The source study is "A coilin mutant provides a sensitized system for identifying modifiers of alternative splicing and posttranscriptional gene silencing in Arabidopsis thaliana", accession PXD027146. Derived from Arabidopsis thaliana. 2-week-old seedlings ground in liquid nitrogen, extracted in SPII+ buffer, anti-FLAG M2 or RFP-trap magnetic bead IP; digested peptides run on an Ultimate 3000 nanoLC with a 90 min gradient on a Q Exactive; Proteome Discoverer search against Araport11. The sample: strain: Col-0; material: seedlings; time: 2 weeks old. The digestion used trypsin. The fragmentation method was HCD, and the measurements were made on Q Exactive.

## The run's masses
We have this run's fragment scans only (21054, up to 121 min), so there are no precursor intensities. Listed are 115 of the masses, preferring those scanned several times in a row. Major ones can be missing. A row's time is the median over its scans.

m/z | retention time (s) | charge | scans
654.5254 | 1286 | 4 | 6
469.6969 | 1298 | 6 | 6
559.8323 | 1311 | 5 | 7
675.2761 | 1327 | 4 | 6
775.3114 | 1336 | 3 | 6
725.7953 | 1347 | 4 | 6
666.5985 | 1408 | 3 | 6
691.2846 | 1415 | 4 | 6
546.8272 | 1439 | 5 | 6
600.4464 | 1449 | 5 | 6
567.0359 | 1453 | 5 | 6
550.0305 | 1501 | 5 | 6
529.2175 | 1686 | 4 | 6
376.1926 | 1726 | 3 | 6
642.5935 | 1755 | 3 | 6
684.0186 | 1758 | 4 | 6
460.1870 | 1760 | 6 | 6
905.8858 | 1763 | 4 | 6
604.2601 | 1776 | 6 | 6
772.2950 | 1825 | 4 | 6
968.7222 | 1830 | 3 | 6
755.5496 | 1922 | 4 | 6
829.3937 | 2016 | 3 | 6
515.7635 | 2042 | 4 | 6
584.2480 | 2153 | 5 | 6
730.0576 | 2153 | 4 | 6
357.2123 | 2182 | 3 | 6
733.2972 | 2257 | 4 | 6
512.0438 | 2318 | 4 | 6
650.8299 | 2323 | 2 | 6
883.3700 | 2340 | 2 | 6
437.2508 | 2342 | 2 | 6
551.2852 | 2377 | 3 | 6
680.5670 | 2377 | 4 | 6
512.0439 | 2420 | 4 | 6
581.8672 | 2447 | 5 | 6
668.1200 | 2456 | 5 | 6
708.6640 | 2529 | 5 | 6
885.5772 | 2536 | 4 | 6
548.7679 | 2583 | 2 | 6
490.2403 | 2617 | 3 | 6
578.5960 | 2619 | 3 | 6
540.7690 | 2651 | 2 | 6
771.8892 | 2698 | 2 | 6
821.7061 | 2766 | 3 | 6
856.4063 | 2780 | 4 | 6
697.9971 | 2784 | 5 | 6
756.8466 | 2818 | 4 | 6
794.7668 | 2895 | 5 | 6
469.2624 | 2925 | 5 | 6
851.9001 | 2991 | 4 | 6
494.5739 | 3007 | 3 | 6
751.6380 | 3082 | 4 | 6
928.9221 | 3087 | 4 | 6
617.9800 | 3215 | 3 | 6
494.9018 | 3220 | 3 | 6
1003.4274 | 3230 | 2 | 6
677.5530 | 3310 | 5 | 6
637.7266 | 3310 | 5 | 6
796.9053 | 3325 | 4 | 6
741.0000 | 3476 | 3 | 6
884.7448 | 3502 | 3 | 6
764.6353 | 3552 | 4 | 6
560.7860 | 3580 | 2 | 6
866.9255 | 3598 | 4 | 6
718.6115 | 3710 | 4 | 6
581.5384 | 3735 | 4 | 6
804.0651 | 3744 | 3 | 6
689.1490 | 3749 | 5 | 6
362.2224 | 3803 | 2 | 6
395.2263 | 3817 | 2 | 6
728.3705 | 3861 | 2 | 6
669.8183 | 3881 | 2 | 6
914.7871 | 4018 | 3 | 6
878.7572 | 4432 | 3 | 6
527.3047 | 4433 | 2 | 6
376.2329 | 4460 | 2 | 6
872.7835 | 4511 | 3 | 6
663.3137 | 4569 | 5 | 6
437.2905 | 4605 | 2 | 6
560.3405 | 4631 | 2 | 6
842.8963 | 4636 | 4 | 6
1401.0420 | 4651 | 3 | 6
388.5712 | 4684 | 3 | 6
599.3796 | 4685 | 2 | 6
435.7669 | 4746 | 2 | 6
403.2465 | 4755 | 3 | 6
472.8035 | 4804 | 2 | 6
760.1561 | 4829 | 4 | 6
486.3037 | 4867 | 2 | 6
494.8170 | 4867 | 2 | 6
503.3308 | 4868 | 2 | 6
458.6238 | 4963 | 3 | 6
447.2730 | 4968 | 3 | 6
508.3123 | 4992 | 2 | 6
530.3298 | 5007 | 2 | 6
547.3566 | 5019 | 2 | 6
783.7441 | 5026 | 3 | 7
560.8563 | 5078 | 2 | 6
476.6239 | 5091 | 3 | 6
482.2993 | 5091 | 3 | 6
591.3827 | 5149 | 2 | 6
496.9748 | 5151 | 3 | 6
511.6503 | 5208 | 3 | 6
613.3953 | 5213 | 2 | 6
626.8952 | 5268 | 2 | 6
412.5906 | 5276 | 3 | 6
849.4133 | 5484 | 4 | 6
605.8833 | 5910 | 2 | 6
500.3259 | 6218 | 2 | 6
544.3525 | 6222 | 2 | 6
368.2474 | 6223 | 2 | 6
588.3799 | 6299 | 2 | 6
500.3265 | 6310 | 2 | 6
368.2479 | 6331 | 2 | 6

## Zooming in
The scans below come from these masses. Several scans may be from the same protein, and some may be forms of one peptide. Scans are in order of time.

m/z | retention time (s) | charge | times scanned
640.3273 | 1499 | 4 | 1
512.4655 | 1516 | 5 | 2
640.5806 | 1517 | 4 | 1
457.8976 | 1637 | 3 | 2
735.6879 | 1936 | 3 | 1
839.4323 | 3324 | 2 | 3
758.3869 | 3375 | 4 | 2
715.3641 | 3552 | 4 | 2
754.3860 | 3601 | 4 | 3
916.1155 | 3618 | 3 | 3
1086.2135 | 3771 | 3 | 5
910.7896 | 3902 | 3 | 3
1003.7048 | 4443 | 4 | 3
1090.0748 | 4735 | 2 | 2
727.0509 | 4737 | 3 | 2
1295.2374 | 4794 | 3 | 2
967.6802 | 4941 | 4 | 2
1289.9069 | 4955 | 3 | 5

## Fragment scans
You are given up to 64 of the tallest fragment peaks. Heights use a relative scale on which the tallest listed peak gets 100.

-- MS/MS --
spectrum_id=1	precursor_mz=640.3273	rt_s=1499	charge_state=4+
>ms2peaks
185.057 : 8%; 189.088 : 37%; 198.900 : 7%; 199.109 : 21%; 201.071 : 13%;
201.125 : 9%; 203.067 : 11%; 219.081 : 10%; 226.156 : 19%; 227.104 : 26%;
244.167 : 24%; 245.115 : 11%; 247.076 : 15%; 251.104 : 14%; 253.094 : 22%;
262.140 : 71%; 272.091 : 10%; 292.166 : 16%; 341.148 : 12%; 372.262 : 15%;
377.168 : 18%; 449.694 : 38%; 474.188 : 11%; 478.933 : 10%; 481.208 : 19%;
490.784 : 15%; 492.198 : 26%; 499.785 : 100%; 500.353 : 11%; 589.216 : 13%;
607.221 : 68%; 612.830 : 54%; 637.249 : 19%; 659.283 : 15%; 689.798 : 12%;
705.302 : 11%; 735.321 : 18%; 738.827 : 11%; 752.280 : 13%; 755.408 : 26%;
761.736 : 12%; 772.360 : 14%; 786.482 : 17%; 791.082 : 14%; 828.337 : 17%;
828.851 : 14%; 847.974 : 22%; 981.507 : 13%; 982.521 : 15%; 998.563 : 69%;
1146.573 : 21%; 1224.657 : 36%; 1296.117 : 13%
Best match: TSSSDSAEVAKSALPEPDQSAKKPK (very likely, 90%)
Peak identities: 499.785 y9^2; 998.563 y9; 612.830 y11^2; 189.088 b2; 1224.657 y11; 244.167 y2; 847.974 y16^2; 226.156 y2-H2O; 786.482 y7; 490.784 y9-H2O^2; 372.262 y3; 772.360 b16-NH3^2; 761.736 y22^3; 341.148 internal PDQ; 500.353 y4

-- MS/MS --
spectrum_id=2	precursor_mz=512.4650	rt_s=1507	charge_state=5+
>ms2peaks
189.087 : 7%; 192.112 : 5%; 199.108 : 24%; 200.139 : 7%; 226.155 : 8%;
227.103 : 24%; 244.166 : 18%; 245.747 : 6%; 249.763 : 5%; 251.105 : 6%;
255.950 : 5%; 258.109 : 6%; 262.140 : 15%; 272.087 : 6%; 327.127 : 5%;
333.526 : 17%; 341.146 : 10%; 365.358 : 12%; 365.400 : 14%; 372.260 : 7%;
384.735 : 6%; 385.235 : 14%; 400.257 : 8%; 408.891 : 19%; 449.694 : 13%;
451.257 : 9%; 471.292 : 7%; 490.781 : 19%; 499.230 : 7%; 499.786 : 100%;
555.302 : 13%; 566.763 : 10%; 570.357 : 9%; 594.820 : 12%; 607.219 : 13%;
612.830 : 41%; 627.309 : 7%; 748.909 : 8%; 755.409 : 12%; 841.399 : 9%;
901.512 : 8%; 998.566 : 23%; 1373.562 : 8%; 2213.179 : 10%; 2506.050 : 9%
The same neutral mass as scan 1, at another charge and at about the same time. Shared peaks include that scan's b2, y2, y3, y9, y9^2 and y11^2.
Best match: TSSSDSAEVAKSALPEPDQSAKKPK (very likely, 90%)
Peak identities: 499.786 y9^2; 612.830 y11^2; 199.108 internal PE-CO; 227.103 internal PE; 998.566 y9; 490.781 y9-H2O^2; 408.891 y11^3; 244.166 y2; 333.526 y9^3; 385.235 y7-NH3^2; 555.302 y10-H2O^2; 341.146 internal PDQ; 566.763 b12-H2O^2; 451.257 y8^2; 400.257 internal KSAL; 226.155 y2-H2O; 901.512 y8; 189.087 b2; 200.139 internal AK; 627.309 internal PDQSAK; 372.260 y3; 258.109 b3-H2O

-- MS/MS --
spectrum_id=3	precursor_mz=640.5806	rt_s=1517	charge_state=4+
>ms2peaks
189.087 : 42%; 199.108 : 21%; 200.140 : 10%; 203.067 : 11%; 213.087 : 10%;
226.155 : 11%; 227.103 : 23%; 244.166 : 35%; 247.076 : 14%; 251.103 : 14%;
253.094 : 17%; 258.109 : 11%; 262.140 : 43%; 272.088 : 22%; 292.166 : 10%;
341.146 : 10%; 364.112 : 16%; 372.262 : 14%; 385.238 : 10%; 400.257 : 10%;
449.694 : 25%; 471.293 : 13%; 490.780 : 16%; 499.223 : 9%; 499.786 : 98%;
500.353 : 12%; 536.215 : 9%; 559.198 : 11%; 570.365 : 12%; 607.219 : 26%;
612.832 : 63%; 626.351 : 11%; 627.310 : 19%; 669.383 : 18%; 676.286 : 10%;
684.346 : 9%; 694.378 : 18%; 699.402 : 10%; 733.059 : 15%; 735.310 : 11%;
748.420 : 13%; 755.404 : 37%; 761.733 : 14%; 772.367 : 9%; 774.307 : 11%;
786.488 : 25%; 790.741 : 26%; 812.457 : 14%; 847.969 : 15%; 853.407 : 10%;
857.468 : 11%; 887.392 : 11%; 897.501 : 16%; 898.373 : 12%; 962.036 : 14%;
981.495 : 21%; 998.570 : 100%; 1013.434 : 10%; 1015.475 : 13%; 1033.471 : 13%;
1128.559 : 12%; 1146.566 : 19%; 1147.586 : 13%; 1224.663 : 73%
Best match: TSSSDSAEVAKSALPEPDQSAKKPK selected as M+1 (near certain, 99%)
Peak identities: 998.570 y9; 499.786 y9^2; 1224.663 y11; 612.832 y11^2; 189.087 b2; 244.166 y2; 790.741 y23^3; 786.488 y7; 227.103 internal PE; 199.108 internal PE-CO; 627.310 internal PDQSAK; 669.383 y12^2; 694.378 y20^3; 490.780 y9-H2O^2; 897.501 y17^2; 847.969 y16^2; 761.733 y22^3; 812.457 y15^2; 372.262 y3; 962.036 y18^2; 748.420 y14^2; 500.353 y4; 203.067 internal SD; 226.155 y2-H2O; 258.109 b3-H2O; 213.087 internal PD; 341.146 internal PDQ; 400.257 internal KSAL; 200.140 internal AK; 385.238 y7-NH3^2; 772.367 b16-NH3^2

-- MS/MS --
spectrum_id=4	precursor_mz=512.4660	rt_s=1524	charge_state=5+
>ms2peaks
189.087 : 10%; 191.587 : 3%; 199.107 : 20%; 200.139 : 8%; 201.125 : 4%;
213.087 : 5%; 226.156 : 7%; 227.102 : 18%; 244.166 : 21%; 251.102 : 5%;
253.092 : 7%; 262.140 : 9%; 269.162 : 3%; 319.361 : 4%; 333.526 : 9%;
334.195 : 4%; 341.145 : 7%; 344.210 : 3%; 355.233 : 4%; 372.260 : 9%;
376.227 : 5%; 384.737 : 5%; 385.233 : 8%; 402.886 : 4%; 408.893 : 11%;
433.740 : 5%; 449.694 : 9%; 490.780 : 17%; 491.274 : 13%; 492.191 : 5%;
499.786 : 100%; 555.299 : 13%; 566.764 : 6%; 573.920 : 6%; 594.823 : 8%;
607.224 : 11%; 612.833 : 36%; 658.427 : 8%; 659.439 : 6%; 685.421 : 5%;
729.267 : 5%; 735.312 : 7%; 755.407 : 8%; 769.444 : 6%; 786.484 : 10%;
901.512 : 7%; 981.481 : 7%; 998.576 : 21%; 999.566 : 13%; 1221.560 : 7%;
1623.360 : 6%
The same precursor as scan 2 and at about the same time. The peaks in common include that scan's b2, y2, y3, y8, y9^2, y9^3, y11^2 and y11^3.
Best match: TSSSDSAEVAKSALPEPDQSAKKPK (very likely, 90%)
Peak identities: 499.786 y9^2; 612.833 y11^2; 244.166 y2; 199.107 internal PE-CO; 227.102 internal PE; 490.780 y9-H2O^2; 555.299 y10-H2O^2; 491.274 y9-NH3^2; 408.893 y11^3; 189.087 b2; 786.484 y7; 372.260 y3; 333.526 y9^3; 200.139 internal AK; 385.233 y7-NH3^2; 658.427 y6; 901.512 y8; 226.156 y2-H2O; 341.145 internal PDQ; 1221.560 b13; 566.764 b12-H2O^2; 213.087 internal PD; 384.737 y7-H2O^2; 355.233 y3-NH3

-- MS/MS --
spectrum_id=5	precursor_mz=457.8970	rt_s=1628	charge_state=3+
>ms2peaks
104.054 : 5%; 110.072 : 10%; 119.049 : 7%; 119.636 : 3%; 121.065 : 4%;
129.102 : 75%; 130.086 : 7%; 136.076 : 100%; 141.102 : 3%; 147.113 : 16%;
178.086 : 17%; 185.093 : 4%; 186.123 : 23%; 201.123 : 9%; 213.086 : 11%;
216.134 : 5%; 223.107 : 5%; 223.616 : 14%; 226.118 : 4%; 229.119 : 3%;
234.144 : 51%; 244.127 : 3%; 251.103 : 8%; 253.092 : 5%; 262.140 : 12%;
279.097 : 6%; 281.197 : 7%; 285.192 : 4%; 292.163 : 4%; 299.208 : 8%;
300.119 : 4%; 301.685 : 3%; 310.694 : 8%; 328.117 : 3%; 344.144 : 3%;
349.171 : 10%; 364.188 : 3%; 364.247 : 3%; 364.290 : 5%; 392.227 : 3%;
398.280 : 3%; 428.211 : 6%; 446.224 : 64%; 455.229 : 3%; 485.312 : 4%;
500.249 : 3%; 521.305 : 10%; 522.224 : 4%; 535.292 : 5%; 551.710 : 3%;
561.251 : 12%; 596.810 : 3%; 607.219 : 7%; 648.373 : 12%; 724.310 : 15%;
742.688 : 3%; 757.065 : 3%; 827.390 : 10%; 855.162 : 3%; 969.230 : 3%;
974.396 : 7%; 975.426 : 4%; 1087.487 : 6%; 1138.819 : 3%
Best match: VGKISYYDPDSK (near certain, 99%)
Peak identities: 136.076 immonium Y; 129.102 a2; 446.224 y4; 234.144 y2; 186.123 internal GK; 147.113 y1; 724.310 y6; 223.616 y4^2; 648.373 b6; 561.251 y5; 213.086 internal DP; 349.171 y3; 201.123 internal IS; 251.103 internal SY; 299.208 internal GKI; 974.396 y8; 130.086 y1-NH3; 1087.487 y9; 428.211 y4-H2O; 279.097 internal YD; 223.107 internal SY-CO; 216.134 y2-H2O; 300.119 internal PDS; 185.093 internal DP-CO; 285.192 b3; 485.312 b5; 364.188 internal ISY; 398.280 b4; 455.229 b8-NH3^2

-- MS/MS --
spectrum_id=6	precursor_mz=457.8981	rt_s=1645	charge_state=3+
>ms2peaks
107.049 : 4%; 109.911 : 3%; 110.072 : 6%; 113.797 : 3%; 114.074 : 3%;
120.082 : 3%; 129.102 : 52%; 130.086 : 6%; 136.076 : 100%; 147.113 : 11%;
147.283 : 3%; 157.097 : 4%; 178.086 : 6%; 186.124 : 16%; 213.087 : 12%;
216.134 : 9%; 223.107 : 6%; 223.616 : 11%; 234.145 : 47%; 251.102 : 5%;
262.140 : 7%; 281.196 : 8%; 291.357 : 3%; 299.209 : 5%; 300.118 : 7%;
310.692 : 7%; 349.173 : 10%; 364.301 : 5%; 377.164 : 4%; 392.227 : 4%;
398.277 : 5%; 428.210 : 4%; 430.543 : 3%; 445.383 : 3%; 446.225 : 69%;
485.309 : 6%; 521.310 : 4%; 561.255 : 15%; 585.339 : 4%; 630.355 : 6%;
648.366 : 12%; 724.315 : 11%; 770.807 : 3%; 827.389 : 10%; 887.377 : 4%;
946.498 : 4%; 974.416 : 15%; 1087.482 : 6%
The same precursor as scan 5 and at about the same time. The peaks in common include that scan's y1, y2, y3, y4, y4^2, y5, y6 and y8.
Best match: VGKISYYDPDSK (near certain, 99%)
Peak identities: 136.076 immonium Y; 446.225 y4; 129.102 a2; 234.145 y2; 186.124 internal GK; 561.255 y5; 974.416 y8; 648.366 b6; 213.087 internal DP; 223.616 y4^2; 147.113 y1; 724.315 y6; 349.173 y3; 216.134 y2-H2O; 300.118 internal PDS; 130.086 y1-NH3; 630.355 b6-H2O; 485.309 b5; 223.107 internal SY-CO; 398.277 b4; 251.102 internal SY; 299.209 internal GKI; 887.377 y7; 428.210 y4-H2O; 157.097 b2

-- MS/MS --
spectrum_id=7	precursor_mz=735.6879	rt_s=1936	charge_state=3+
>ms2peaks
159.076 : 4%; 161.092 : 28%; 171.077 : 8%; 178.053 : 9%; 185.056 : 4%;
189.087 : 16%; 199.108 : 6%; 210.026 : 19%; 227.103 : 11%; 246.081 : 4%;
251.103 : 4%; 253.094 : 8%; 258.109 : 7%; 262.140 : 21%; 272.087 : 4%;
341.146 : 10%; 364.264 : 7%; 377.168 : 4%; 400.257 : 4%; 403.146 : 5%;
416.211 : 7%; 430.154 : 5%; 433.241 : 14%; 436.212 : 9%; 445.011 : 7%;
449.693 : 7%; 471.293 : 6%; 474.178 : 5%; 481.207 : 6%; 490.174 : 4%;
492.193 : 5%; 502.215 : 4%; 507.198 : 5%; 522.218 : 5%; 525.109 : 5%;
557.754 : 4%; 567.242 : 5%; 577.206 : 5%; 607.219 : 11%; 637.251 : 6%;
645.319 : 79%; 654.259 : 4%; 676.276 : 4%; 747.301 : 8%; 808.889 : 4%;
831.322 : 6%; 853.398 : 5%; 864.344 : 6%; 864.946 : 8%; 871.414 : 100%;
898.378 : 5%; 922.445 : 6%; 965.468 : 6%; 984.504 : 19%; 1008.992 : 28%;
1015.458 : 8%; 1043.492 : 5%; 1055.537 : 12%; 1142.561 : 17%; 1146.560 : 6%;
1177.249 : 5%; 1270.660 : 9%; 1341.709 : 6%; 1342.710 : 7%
Compared with scan 1, the neutral mass is about 353.24 Da lighter. Recurring here: that scan's b2. Shifted by that mass, divided by the ion's charge: that scan's y7 to 433.241 (y4 here), y9 to 645.319 (y6 here), y11 to 871.414 (y8 here), y11^2 to 436.212 (y8^2 here).
Best match: TSSSDSAEVAKSALPEPDQSAK (very likely, 90%)
Peak identities: 871.414 y8; 645.319 y6; 1008.992 y20^2; 161.092 a2; 984.504 y9; 1142.561 y11; 189.087 b2; 433.241 y4; 1055.537 y10; 227.103 internal PE; 341.146 internal PDQ; 1270.660 y12; 436.212 y8^2; 171.077 b2-H2O; 1342.710 y13+i; 258.109 b3-H2O; 416.211 y4-NH3; 199.108 internal PE-CO; 1341.709 y13; 965.468 y19^2; 864.344 b9; 1043.492 y21-H2O^2; 403.146 internal DSAE; 567.242 b12-NH3^2; 853.398 y8-H2O; 400.257 internal KSAL; 159.076 internal SA

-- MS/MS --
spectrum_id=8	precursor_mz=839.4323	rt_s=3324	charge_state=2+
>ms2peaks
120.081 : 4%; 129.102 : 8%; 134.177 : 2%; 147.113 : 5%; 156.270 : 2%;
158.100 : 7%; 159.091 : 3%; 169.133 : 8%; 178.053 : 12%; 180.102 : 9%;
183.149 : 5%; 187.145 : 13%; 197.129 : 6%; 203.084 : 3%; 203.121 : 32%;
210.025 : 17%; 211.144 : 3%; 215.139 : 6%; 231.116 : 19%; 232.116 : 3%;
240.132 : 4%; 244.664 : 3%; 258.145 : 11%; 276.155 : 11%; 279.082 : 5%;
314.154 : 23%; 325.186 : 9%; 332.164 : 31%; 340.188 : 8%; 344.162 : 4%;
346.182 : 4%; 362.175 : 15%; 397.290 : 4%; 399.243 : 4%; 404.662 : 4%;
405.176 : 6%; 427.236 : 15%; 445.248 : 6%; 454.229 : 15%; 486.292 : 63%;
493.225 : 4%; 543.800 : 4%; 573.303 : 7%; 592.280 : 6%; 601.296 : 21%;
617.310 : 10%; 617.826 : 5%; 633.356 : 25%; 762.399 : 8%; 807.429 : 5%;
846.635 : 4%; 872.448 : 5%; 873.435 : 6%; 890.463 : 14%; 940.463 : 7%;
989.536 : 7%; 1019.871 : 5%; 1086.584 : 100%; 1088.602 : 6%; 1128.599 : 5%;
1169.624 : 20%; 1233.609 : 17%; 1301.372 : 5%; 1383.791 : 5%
Best match: MVTLM[Oxidation]PVQEFPIEK (near certain, 99%)
Peak identities: 1086.584 y9; 486.292 y4; 203.121 a2; 332.164 b3; 633.356 y5; 314.154 b3-H2O; 601.296 internal PVQEF; 1169.624 y10-CH4SO; 231.116 b2; 1233.609 y10; 454.229 internal PVQE; 362.175 internal TLM[Oxidation]; 427.236 b4-H2O; 890.463 y7; 187.145 internal TL-CO; 276.155 y2; 258.145 y2-H2O; 617.310 y10^2; 325.186 internal PVQ; 762.399 y6; 340.188 internal PIE; 169.133 internal PV-CO; 129.102 y1-H2O; 989.536 y8; 215.139 internal TL; 445.248 b4; 197.129 internal PV; 405.176 internal QEF; 873.435 y7-NH3; 592.280 b5; 872.448 y7-H2O; 183.149 internal PI-CO; 147.113 y1; 807.429 p-CH4SO^2; 344.162 internal M[Oxidation]PV; 543.800 y9^2; 120.081 immonium F; 211.144 internal PI

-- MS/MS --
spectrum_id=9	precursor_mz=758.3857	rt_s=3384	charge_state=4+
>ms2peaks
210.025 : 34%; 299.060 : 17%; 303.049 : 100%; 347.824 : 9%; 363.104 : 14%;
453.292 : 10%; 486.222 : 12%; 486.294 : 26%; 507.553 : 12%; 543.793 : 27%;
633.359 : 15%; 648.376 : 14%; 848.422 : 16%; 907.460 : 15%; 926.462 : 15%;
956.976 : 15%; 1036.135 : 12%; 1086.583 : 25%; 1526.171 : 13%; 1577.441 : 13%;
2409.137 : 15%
Against scan 8, the neutral mass is about 1352.66 Da heavier. Shared peaks include scan 8's y4, y5, y9 and y9^2.
Best match: VGKISYYDPDSKM[Oxidation]VTLMPVQEFPIEK (toss-up, 50%); else VGKISYYDPDSKMVTLM[Oxidation]PVQEFPIEK (long shot, 5%)
The fragments leave the site open.
Peak identities, taking the likeliest candidate: 543.793 y9^2; 486.294 y4; 1086.583 y9; 907.460 b16^2; 926.462 b8; 633.359 y5; 648.376 b6

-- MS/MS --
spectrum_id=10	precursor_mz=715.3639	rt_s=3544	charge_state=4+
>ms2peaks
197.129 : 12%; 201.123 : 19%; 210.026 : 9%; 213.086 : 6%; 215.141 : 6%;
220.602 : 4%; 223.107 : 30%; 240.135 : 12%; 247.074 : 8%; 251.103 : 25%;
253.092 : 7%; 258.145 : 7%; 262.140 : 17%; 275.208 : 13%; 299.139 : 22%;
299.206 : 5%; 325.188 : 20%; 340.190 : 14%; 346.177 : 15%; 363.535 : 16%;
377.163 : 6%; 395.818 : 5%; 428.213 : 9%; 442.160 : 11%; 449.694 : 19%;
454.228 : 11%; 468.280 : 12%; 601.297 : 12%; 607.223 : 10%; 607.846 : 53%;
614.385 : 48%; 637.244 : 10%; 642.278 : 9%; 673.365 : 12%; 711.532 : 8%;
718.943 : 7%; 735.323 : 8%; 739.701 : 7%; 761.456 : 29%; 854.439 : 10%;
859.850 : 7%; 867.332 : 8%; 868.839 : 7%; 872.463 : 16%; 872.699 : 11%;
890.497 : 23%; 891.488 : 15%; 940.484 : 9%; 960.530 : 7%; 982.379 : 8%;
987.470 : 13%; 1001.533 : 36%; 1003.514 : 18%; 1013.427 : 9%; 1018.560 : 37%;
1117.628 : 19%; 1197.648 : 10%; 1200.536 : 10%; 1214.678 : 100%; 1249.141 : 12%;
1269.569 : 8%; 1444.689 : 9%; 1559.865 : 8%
Best match: ISYYDPDSKMVTLMPVQEFPIEKK (near certain, 99%)
Peak identities: 1214.678 y10; 607.846 y10^2; 614.385 y5; 1018.560 y8; 1001.533 y8-NH3; 223.107 internal SY-CO; 761.456 y6; 251.103 internal SY; 890.497 y7; 325.188 internal PVQ; 1117.628 y9; 201.123 b2; 346.177 b3-H2O; 340.190 y8^3; 275.208 y2; 197.129 internal PV; 601.297 internal PVQEF; 240.135 internal EK-H2O; 673.365 y11^2; 468.280 internal PIEK; 442.160 internal YYD; 454.228 internal PVQE; 1200.536 b10; 1197.648 y10-NH3; 642.278 b5; 428.213 internal PDSK; 1559.865 y13; 258.145 internal EK; 213.086 internal DP; 215.141 internal TL

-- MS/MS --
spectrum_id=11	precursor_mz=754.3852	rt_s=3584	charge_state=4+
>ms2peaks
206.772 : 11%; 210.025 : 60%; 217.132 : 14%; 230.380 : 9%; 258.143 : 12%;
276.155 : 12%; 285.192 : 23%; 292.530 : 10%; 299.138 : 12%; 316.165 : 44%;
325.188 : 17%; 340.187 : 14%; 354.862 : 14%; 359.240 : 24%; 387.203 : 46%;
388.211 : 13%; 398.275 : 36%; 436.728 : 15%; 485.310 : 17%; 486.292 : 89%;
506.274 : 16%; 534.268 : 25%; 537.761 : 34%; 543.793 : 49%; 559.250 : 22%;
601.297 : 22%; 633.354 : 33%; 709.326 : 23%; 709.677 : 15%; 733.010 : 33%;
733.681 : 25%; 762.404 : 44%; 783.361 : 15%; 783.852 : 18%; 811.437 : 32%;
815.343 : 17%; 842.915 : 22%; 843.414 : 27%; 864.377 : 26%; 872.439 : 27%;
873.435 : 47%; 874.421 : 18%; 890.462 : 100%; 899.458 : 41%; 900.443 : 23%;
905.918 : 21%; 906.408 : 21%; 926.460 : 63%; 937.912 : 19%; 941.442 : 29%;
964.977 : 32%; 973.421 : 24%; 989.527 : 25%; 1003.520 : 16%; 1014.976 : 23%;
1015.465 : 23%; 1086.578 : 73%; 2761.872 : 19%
Relative to scan 5, this peptide measures about 1642.84 Da heavier. Recurring here: that scan's b3, b4 and b5.
Best match: VGKISYYDPDSKMVTLMPVQEFPIEK (near certain, 99%)
Peak identities: 890.462 y7; 486.292 y4; 1086.578 y9; 926.460 b8; 543.793 y9^2; 873.435 y7-NH3; 762.404 y6; 899.458 b16^2; 398.275 b4; 633.354 y5; 964.977 b17^2; 811.437 b7; 843.414 b15^2+i; 989.527 y8; 285.192 b3; 601.297 internal PVQEF; 559.250 internal PDSKM; 842.915 b15^2; 485.310 b5; 325.188 internal PVQ; 436.728 y7-H2O^2; 340.187 internal PIE; 276.155 y2; 258.143 y2-H2O

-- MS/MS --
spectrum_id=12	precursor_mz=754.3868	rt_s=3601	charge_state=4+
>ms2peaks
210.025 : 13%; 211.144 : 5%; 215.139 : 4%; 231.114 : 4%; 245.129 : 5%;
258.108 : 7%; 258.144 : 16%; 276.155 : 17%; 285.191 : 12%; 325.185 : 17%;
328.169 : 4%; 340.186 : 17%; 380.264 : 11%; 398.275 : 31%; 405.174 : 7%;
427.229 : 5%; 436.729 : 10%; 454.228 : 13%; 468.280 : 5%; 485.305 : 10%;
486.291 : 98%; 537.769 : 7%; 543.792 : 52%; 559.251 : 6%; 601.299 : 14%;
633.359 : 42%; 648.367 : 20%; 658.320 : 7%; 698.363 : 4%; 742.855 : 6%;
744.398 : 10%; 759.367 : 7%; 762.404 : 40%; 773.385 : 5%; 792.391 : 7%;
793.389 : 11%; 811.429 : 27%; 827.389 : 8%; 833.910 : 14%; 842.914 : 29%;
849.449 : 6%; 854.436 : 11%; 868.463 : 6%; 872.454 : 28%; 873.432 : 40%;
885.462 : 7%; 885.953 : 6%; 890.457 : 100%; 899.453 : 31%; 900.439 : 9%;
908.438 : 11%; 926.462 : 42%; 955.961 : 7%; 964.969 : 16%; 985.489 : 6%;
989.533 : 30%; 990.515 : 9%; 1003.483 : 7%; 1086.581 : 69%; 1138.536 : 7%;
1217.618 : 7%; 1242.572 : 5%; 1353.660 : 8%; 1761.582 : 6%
The same precursor as scan 11 and at about the same time. The peaks in common include that scan's y2, y4, y5, y6, y7, y8, y9 and y9^2.
Best match: VGKISYYDPDSKMVTLMPVQEFPIEK (near certain, 99%)
Peak identities: 890.457 y7; 486.291 y4; 1086.581 y9; 543.792 y9^2; 633.359 y5; 926.462 b8; 873.432 y7-NH3; 762.404 y6; 899.453 b16^2; 398.275 b4; 989.533 y8; 842.914 b15^2; 872.454 y7-H2O; 811.429 b7; 648.367 b6; 276.155 y2; 340.186 internal PIE; 325.185 internal PVQ; 258.144 y2-H2O; 964.969 b17^2; 833.910 b15-H2O^2; 601.299 internal PVQEF; 454.228 internal PVQE; 285.191 b3; 908.438 b8-H2O; 380.264 b4-H2O; 436.729 y7-H2O^2; 485.305 b5; 744.398 y6-H2O; 1353.660 b12; 792.391 b14^2; 405.174 internal QEF; 955.961 b17-H2O^2; 1217.618 y10; 658.320 internal PDSKMV; 258.108 internal QE; 1138.536 b10; 742.855 b13^2; 559.251 internal PDSKM; 245.129 internal LM; 211.144 internal PI; 468.280 b5-NH3; 328.169 internal MPV; 231.114 internal MV; 215.139 internal TL

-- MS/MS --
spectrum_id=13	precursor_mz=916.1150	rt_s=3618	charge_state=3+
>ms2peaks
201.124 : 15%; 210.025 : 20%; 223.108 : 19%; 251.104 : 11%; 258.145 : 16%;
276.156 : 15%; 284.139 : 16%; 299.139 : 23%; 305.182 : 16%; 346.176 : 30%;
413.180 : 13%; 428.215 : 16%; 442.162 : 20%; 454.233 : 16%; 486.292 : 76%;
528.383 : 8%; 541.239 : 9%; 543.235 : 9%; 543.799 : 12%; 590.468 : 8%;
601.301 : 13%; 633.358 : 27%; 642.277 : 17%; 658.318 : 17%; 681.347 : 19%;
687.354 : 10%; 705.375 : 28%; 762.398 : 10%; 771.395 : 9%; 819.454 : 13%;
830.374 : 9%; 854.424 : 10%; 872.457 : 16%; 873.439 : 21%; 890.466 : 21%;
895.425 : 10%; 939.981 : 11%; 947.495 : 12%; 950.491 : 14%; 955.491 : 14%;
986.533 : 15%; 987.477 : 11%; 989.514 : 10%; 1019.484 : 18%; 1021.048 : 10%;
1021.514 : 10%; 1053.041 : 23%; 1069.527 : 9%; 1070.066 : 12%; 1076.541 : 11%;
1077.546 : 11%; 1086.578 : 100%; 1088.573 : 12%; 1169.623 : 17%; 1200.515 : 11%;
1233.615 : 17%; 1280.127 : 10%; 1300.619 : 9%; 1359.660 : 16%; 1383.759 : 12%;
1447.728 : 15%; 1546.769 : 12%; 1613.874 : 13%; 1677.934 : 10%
Against scan 8, the neutral mass is about 1068.47 Da heavier. Shared peaks include that scan's y4, y5, y6, y7, y8, y9, y9^2 and y10.
Best match: ISYYDPDSKMVTLM[Oxidation]PVQEFPIEK (near certain, 99%)
Peak identities: 1086.578 y9; 486.292 y4; 346.176 b3-H2O; 633.358 y5; 1053.041 y18^2; 890.466 y7; 873.439 y7-NH3; 442.162 internal YYD; 223.108 internal SY-CO; 1169.623 y10-CH4SO; 1233.615 y10; 642.277 b5; 258.145 y2-H2O; 454.233 internal PVQE; 428.215 internal PDSK; 872.457 y7-H2O; 276.156 y2; 201.124 b2; 1447.728 y12; 601.301 internal PVQEF; 1383.759 y12-CH4SO; 543.799 y9^2; 251.104 internal SY; 1200.515 b10; 762.398 y6; 989.514 y8; 1300.619 b22^2

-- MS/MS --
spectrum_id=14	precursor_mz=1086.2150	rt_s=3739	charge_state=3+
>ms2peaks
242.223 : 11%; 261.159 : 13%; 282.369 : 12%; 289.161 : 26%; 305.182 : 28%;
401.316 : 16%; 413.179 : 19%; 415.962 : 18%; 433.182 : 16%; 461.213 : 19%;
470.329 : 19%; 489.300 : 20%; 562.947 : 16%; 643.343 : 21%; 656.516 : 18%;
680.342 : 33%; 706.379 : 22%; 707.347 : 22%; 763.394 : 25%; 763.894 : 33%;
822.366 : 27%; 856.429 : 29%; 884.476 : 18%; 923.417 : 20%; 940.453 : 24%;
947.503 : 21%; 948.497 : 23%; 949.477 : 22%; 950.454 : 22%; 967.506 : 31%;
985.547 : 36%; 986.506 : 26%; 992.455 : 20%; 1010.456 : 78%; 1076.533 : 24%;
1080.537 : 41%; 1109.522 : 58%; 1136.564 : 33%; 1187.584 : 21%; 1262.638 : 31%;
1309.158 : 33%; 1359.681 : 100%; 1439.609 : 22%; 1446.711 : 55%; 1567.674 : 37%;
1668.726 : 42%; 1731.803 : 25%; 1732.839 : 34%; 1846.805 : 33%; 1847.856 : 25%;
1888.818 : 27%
Best match: LSANKELQTPAKEN[Deamidated]GEVSPWEELSEALSAK (likely, 75%)
Peak identities: 1359.681 y12; 1446.711 y13; 1080.537 p-NH3^3; 985.547 b9; 680.342 y12^2; 1136.564 y21^2; 763.894 b14^2+i; 967.506 b9-H2O; 1262.638 y11; 856.429 b16^2; 305.182 y3; 763.394 b14^2; 1076.533 y10; 949.477 b18^2; 947.503 y9; 643.343 b6; 489.300 y5; 413.179 internal PWE; 884.476 b8

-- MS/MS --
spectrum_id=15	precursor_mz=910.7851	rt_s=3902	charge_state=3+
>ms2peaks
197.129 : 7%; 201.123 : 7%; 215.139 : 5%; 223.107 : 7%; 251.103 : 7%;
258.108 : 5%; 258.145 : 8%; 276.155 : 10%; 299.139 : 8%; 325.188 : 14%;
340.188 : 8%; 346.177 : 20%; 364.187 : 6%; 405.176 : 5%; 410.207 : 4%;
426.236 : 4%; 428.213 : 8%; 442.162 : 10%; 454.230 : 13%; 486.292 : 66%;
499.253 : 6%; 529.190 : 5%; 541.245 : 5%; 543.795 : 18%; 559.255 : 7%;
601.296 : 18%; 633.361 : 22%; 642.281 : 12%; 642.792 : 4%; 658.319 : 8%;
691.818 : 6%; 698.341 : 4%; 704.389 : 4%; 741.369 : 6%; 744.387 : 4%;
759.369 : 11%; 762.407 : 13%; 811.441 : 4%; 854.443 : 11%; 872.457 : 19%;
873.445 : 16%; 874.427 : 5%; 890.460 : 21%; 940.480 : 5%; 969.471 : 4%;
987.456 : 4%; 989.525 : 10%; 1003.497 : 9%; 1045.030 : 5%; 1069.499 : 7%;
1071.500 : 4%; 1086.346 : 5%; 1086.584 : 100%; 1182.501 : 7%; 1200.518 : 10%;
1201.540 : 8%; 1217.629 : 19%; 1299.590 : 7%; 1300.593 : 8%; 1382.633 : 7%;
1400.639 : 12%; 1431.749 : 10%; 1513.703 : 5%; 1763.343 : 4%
Compared with scan 13, the neutral mass is about 15.99 Da lighter. Shared peaks include scan 13's y2, y4, y5, y6, y7, y8, y9 and y9^2. Shifted by that mass, divided by the ion's charge: scan 13's y10 to 1217.629, y12 to 1431.749, y18^2 to 1045.030.
Best match: ISYYDPDSKMVTLMPVQEFPIEK (near certain, 99%)
Peak identities: 1086.584 y9; 486.292 y4; 633.361 y5; 890.460 y7; 346.177 b3-H2O; 872.457 y7-H2O; 1217.629 y10; 543.795 y9^2; 601.296 internal PVQEF; 873.445 y7-NH3; 325.188 internal PVQ; 762.407 y6; 454.230 internal PVQE; 1400.639 b12; 642.281 b5; 1431.749 y12; 1200.518 b10; 989.525 y8; 442.162 internal YYD; 276.155 y2; 658.319 internal PDSKMV; 258.145 y2-H2O; 340.188 internal PIE; 1300.593 b11+i; 428.213 internal PDSK; 197.129 internal PV; 251.103 internal SY; 1382.633 b12-H2O; 1069.499 b9; 1299.590 b11; 1182.501 b10-H2O; 223.107 internal SY-CO; 201.123 b2; 559.255 internal PDSKM; 691.818 b12-H2O^2; 364.187 b3; 258.108 internal QE; 215.139 internal TL; 1513.703 b13; 1045.030 y18^2; 529.190 internal SYYD; 405.176 internal QEF; 744.387 y6-H2O

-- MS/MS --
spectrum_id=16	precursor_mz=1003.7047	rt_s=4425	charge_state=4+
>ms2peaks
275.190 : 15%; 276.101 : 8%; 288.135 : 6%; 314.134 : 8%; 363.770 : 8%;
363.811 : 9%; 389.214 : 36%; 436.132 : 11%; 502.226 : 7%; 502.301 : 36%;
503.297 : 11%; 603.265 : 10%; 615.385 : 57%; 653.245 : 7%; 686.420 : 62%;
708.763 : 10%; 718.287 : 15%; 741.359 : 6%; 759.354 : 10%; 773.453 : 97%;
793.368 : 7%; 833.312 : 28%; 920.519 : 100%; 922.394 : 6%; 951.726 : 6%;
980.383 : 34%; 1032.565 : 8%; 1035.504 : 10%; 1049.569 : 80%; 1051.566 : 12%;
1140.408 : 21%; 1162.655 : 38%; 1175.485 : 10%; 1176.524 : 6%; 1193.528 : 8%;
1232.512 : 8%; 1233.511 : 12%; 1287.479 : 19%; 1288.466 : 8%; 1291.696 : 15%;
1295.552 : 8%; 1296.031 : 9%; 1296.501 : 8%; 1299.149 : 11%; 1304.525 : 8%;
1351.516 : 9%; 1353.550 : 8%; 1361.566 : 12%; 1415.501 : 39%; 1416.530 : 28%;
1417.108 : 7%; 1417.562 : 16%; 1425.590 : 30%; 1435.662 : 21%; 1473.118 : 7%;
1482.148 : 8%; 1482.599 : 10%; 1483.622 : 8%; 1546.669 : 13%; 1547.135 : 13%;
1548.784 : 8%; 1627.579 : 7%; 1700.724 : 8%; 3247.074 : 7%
Best match: KTEEDDDFC[Carbamidomethyl]M[Oxidation]QPDTSLYKEDGSLEIEFSALLDVR (near certain, 99%)
Peak identities: 920.519 y8; 773.453 y7; 1049.569 y9; 686.420 y6; 615.385 y5; 1415.501 b11; 1162.655 y10; 502.301 y4; 389.214 y3; 980.383 b8; 1425.590 b24^2; 833.312 b7; 1140.408 b9; 718.287 b6; 1291.696 y11; 1546.669 b26^2; 1299.149 y23^2; 436.132 internal C[Carbamidomethyl]M[Oxidation]Q; 603.265 b5; 1351.516 b11-CH4SO; 1296.031 b22-NH3^2; 1482.148 b25^2; 1232.512 b20^2; 314.134 internal PDT; 1304.525 b22^2; 276.101 internal M[Oxidation]Q; 1627.579 b13; 1473.118 b25-H2O^2

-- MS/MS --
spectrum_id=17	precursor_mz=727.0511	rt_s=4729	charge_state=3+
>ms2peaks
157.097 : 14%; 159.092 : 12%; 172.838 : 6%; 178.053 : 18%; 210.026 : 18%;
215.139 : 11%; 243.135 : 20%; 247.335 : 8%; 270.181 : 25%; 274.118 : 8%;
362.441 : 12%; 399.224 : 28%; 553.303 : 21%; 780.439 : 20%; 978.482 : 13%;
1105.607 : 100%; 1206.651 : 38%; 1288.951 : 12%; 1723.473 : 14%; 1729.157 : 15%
Best match: [Carbamyl]-LIELTSSWTPEVSSFRVGK (toss-up, 40%)
Peak identities: 1105.607 y10; 1206.651 y11; 399.224 b3; 270.181 b2; 553.303 y10^2; 780.439 y7; 243.135 internal IE; 157.097 b1; 159.092 immonium W; 215.139 internal LT; 274.118 internal SW

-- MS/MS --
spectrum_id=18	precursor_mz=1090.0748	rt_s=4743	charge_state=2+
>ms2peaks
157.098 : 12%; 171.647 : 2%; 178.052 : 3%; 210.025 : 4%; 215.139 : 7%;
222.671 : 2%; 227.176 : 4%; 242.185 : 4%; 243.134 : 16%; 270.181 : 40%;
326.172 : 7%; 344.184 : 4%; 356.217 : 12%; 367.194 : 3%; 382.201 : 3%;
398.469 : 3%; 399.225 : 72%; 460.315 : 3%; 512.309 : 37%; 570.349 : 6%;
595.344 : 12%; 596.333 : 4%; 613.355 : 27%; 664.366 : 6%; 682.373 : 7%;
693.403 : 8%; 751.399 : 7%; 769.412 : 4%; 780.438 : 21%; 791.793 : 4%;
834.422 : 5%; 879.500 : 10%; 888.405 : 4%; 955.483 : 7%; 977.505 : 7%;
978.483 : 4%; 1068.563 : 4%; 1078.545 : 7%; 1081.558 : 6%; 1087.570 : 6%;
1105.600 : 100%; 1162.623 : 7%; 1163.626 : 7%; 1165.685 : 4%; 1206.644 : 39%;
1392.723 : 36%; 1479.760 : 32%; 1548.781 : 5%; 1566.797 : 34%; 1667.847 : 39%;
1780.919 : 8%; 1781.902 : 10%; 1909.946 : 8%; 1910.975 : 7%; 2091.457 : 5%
Best match: [Carbamyl]-LIELTSSWTPEVSSFRVGK (very likely, 85%)
Peak identities: 1105.600 y10; 399.225 b3; 270.181 b2; 1667.847 y15; 1206.644 y11; 512.309 b4; 1392.723 y12; 1566.797 y14; 1479.760 y13; 613.355 b5; 780.438 y7; 243.134 internal IE; 595.344 b5-H2O; 157.098 b1; 356.217 internal IEL; 879.500 y8; 1909.946 y17; 1780.919 y16; 693.403 y6; 326.172 internal PEV; 682.373 b6-H2O; 215.139 internal LT; 955.483 y17^2; 1081.558 p-NH3^2; 1548.781 y14-H2O; 834.422 y15^2; 769.412 b7-H2O; 344.184 internal ELT; 242.185 a2

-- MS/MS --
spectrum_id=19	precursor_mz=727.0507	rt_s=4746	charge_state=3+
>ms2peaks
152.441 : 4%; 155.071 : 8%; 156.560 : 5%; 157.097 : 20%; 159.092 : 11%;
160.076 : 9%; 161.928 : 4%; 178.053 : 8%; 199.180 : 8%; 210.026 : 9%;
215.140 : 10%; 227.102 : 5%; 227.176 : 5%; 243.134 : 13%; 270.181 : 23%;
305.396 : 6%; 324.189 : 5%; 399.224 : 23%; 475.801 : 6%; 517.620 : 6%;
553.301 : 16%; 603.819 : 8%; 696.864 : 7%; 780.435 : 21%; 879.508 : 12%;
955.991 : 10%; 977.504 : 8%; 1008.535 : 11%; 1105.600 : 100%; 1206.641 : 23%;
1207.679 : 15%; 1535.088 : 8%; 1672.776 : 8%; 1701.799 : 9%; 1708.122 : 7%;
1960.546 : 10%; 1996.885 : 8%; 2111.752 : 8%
Same neutral mass as scan 18, in a different charge state and at about the same time. Recurring here: scan 18's b1, b2, b3, y7, y8, y10 and y11.
Best match: [Carbamyl]-LIELTSSWTPEVSSFRVGK (very likely, 90%)
Peak identities: 1105.600 y10; 1206.641 y11; 270.181 b2; 399.224 b3; 780.435 y7; 157.097 b1; 553.301 y10^2; 243.134 internal IE; 879.508 y8; 1008.535 y9; 159.092 immonium W; 215.140 internal LT; 603.819 y11^2; 696.864 y12^2; 227.102 internal PE

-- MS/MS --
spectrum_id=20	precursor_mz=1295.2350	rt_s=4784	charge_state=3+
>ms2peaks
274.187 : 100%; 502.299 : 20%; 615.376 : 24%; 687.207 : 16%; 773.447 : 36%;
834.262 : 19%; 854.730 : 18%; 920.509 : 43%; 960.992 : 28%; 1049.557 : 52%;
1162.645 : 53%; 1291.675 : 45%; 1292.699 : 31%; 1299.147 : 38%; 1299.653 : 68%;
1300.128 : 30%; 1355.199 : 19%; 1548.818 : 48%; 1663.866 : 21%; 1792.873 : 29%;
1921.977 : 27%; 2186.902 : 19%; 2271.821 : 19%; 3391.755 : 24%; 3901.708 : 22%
Compared with scan 16, this peptide measures about 128.11 Da lighter. Recurring here: that scan's y4, y5, y7, y8, y9, y10, y11 and y23^2.
Best match: TEEDDDFC[Carbamidomethyl]M[Oxidation]QPDTSLYKEDGSLEIEFSALLDVR (very likely, 90%)
Peak identities: 274.187 y2; 1299.653 y23^2+i; 1162.645 y10; 1049.557 y9; 1548.818 y14; 1291.675 y11; 920.509 y8; 1299.147 y23^2; 773.447 y7; 1792.873 y16; 960.992 y17^2; 615.376 y5; 1663.866 y15; 502.299 y4; 834.262 b7-H2O; 687.207 b6-H2O

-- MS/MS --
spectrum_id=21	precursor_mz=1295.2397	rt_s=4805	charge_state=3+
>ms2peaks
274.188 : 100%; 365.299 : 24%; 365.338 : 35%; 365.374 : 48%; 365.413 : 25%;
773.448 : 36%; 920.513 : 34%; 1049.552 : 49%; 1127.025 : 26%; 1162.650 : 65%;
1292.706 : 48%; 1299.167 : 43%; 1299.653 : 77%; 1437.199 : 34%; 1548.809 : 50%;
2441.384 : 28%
Same precursor as scan 20 and at about the same time. The peaks in common include scan 20's y2, y7, y8, y9, y10, y14 and y23^2.
Best match: TEEDDDFC[Carbamidomethyl]M[Oxidation]QPDTSLYKEDGSLEIEFSALLDVR (toss-up, 60%)
Peak identities: 274.188 y2; 1162.650 y10; 1548.809 y14; 1049.552 y9; 1299.167 y23^2; 773.448 y7; 920.513 y8

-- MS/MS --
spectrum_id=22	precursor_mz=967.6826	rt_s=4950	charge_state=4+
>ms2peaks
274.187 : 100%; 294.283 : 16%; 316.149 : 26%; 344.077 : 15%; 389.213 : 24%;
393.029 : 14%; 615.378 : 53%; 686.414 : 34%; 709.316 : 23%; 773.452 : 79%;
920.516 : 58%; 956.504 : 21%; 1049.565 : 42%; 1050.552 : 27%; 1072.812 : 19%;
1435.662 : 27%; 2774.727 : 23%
Compared with scan 20, the neutral mass is about 15.98 Da lighter. Shared peaks include that scan's y2, y5, y7, y8 and y9.
Best match: TEEDDDFC[Carbamidomethyl]MQPDTSLYKEDGSLEIEFSALLDVR (toss-up, 60%)
Peak identities: 274.187 y2; 773.452 y7; 920.516 y8; 615.378 y5; 1049.565 y9; 686.414 y6; 389.213 y3

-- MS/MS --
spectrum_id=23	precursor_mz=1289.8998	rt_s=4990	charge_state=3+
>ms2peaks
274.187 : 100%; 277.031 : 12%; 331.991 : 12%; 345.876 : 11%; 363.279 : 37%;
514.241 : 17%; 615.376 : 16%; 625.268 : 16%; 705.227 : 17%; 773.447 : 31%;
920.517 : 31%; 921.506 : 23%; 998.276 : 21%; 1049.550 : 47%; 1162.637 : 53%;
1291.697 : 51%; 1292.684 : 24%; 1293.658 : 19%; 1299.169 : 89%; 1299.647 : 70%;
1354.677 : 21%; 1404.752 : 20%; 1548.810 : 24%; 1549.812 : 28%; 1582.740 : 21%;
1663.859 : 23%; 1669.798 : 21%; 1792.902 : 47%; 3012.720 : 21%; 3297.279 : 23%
Against scan 20, this peptide measures about 16.01 Da lighter. The peaks in common include that scan's y8, y9, y10, y11, y14, y15, y16 and y23^2.
Best match: TEEDDDFC[Carbamidomethyl]MQPDTSLYKEDGSLEIEFSALLDVR (very likely, 90%)
Peak identities: 274.187 y2; 1299.169 y23^2; 1162.637 y10; 1291.697 y11; 1792.902 y16; 1049.550 y9; 920.517 y8; 773.447 y7; 1549.812 y14+i; 1548.810 y14; 1663.859 y15; 1354.677 y24-NH3^2; 1404.752 y12; 705.227 b6; 615.376 y5

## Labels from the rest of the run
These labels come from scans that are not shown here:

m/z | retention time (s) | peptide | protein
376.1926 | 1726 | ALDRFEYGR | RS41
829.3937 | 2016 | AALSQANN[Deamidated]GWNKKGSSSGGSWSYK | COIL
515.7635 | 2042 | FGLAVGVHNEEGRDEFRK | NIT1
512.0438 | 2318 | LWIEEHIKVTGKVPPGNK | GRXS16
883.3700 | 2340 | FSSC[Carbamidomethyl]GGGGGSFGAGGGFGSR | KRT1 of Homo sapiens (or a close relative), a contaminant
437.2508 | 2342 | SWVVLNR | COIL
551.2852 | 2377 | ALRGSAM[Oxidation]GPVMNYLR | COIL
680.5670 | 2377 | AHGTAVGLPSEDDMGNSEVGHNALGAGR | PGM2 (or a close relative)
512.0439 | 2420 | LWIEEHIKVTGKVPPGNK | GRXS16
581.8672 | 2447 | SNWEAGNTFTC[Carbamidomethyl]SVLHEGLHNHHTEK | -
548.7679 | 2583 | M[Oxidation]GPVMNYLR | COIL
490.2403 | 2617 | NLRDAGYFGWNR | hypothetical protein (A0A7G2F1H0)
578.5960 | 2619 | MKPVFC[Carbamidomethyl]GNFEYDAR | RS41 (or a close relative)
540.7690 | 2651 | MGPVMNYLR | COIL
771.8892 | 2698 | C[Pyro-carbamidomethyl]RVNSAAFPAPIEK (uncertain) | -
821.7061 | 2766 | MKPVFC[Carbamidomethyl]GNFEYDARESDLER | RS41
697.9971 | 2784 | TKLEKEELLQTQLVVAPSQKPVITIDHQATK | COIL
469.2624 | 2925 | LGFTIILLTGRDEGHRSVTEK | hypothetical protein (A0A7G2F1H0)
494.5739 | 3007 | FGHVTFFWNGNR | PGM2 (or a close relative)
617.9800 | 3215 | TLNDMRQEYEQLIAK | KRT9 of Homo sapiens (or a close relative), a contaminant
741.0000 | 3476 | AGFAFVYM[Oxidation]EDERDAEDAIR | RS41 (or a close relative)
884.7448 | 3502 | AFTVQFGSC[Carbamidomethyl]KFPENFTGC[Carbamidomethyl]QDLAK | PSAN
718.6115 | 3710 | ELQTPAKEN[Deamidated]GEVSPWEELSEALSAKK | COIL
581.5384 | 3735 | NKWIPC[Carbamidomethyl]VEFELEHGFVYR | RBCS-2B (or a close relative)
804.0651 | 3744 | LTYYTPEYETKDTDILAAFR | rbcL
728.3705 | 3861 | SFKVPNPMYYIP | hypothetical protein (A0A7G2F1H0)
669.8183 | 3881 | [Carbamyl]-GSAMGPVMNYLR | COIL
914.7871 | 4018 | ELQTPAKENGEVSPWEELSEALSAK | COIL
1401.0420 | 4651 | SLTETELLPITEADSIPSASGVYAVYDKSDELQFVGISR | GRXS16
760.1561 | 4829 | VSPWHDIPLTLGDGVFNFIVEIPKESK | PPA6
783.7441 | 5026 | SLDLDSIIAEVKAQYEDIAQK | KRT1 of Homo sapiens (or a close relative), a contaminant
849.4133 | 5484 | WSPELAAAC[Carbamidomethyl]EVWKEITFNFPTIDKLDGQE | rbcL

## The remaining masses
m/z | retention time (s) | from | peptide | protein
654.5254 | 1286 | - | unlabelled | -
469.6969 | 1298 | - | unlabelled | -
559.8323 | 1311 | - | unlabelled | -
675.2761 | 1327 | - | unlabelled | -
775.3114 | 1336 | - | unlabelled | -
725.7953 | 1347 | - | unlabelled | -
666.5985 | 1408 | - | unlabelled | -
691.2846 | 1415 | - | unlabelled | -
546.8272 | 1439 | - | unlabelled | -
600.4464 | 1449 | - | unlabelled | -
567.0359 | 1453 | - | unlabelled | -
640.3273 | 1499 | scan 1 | TSSSDSAEVAKSALPEPDQSAKKPK | COIL
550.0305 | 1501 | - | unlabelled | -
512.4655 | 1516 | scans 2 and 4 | TSSSDSAEVAKSALPEPDQSAKKPK | COIL
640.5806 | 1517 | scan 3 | TSSSDSAEVAKSALPEPDQSAKKPK selected as M+1 | COIL
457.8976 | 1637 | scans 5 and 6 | VGKISYYDPDSK | COIL
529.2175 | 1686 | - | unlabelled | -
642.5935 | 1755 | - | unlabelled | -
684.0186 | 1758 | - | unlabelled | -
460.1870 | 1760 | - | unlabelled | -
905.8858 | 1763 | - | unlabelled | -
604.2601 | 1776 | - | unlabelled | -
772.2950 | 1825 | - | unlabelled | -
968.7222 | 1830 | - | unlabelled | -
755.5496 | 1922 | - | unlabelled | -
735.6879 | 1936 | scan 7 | TSSSDSAEVAKSALPEPDQSAK | COIL
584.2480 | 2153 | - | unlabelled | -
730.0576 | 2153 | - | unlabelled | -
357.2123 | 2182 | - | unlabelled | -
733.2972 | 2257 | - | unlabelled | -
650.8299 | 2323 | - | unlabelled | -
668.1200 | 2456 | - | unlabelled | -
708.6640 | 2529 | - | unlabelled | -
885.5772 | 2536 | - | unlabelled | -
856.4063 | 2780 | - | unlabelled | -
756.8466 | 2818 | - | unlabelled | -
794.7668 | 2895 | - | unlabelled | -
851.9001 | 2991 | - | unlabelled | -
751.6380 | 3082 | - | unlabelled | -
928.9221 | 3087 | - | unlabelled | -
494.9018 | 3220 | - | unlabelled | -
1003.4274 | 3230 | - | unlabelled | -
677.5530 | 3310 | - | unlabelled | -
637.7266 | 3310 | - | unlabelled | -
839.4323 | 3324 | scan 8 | MVTLM[Oxidation]PVQEFPIEK | COIL
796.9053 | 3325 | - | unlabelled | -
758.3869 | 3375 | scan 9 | VGKISYYDPDSKM[Oxidation]VTLMPVQEFPIEK (uncertain) | COIL, if the peptide is right
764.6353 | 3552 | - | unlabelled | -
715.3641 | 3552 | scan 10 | ISYYDPDSKMVTLMPVQEFPIEKK | COIL
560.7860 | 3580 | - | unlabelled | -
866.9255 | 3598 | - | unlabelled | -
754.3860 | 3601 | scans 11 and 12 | VGKISYYDPDSKMVTLMPVQEFPIEK | COIL
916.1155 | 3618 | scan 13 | ISYYDPDSKMVTLM[Oxidation]PVQEFPIEK | COIL
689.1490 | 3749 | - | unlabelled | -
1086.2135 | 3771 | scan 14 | LSANKELQTPAKEN[Deamidated]GEVSPWEELSEALSAK (uncertain) | COIL, if the peptide is right
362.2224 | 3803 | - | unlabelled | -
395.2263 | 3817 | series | probably a PEG-type polymer or detergent, one of a series 44.026 Da apart in neutral mass | -
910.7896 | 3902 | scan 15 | ISYYDPDSKMVTLMPVQEFPIEK | COIL
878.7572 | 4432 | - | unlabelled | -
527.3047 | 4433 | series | probably a PEG-type polymer or detergent, one of a series 44.026 Da apart in neutral mass | -
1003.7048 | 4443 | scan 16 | KTEEDDDFC[Carbamidomethyl]M[Oxidation]QPDTSLYKEDGSLEIEFSALLDVR | COIL
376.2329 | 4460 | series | probably a PEG-type polymer or detergent, one of a series 44.026 Da apart in neutral mass | -
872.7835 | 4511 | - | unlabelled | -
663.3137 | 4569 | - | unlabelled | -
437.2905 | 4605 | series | probably a PEG-type polymer or detergent, one of a series 44.026 Da apart in neutral mass | -
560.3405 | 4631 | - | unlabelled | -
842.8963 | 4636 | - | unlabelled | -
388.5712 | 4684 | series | probably a PEG-type polymer or detergent, one of a series 44.026 Da apart in neutral mass | -
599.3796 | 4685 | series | probably a PEG-type polymer or detergent, one of a series 44.026 Da apart in neutral mass | -
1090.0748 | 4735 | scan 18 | [Carbamyl]-LIELTSSWTPEVSSFRVGK | COIL
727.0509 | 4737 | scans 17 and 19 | [Carbamyl]-LIELTSSWTPEVSSFRVGK | COIL
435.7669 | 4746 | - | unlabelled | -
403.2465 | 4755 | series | probably a PEG-type polymer or detergent, one of a series 44.026 Da apart in neutral mass | -
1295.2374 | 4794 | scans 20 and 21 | TEEDDDFC[Carbamidomethyl]M[Oxidation]QPDTSLYKEDGSLEIEFSALLDVR | COIL
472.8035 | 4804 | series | probably a PEG-type polymer or detergent, one of a series 44.026 Da apart in neutral mass | -
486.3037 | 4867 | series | probably a PEG-type polymer or detergent, one of a series 44.026 Da apart in neutral mass | -
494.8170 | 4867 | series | probably a PEG-type polymer or detergent, one of a series 44.026 Da apart in neutral mass | -
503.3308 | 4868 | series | probably a PEG-type polymer or detergent, one of a series 44.026 Da apart in neutral mass | -
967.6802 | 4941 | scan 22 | TEEDDDFC[Carbamidomethyl]MQPDTSLYKEDGSLEIEFSALLDVR (uncertain) | COIL, if the peptide is right
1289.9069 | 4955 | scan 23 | TEEDDDFC[Carbamidomethyl]MQPDTSLYKEDGSLEIEFSALLDVR | COIL
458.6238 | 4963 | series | probably a PEG-type polymer or detergent, one of a series 44.026 Da apart in neutral mass | -
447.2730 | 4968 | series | probably a PEG-type polymer or detergent, one of a series 44.026 Da apart in neutral mass | -
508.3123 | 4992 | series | probably a PEG-type polymer or detergent, one of a series 44.026 Da apart in neutral mass | -
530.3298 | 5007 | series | probably a PEG-type polymer or detergent, one of a series 44.026 Da apart in neutral mass | -
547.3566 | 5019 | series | probably a PEG-type polymer or detergent, one of a series 44.026 Da apart in neutral mass | -
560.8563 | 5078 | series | probably a PEG-type polymer or detergent, one of a series 44.026 Da apart in neutral mass | -
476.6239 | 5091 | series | probably a PEG-type polymer or detergent, one of a series 44.026 Da apart in neutral mass | -
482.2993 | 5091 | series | probably a PEG-type polymer or detergent, one of a series 44.026 Da apart in neutral mass | -
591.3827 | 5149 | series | probably a PEG-type polymer or detergent, one of a series 44.026 Da apart in neutral mass | -
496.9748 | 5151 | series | probably a PEG-type polymer or detergent, one of a series 44.026 Da apart in neutral mass | -
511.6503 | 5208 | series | probably a PEG-type polymer or detergent, one of a series 44.026 Da apart in neutral mass | -
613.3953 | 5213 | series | probably a PEG-type polymer or detergent, one of a series 44.026 Da apart in neutral mass | -
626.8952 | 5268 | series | probably a PEG-type polymer or detergent, one of a series 44.026 Da apart in neutral mass | -
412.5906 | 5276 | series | probably a PEG-type polymer or detergent, one of a series 44.026 Da apart in neutral mass | -
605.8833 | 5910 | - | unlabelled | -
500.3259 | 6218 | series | probably a PEG-type polymer or detergent, one of a series 44.026 Da apart in neutral mass | -
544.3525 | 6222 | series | probably a PEG-type polymer or detergent, one of a series 44.026 Da apart in neutral mass | -
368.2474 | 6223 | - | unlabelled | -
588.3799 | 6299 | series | probably a PEG-type polymer or detergent, one of a series 44.026 Da apart in neutral mass | -
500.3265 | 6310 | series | probably a PEG-type polymer or detergent, one of a series 44.026 Da apart in neutral mass | -
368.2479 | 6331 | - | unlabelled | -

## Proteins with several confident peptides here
- Scans 1, 2, 3, 4, 5, 6, 7, 8, 10, 11, 12, 13, 15, 16, 18, 19, 20 and 23: 10 peptides of Coilin (COIL, Q8RWK8). These scans cover residues 430-505 and 509-533 of its 608 residues. Scans 9, 14, 17, 21 and 22 may belong here too.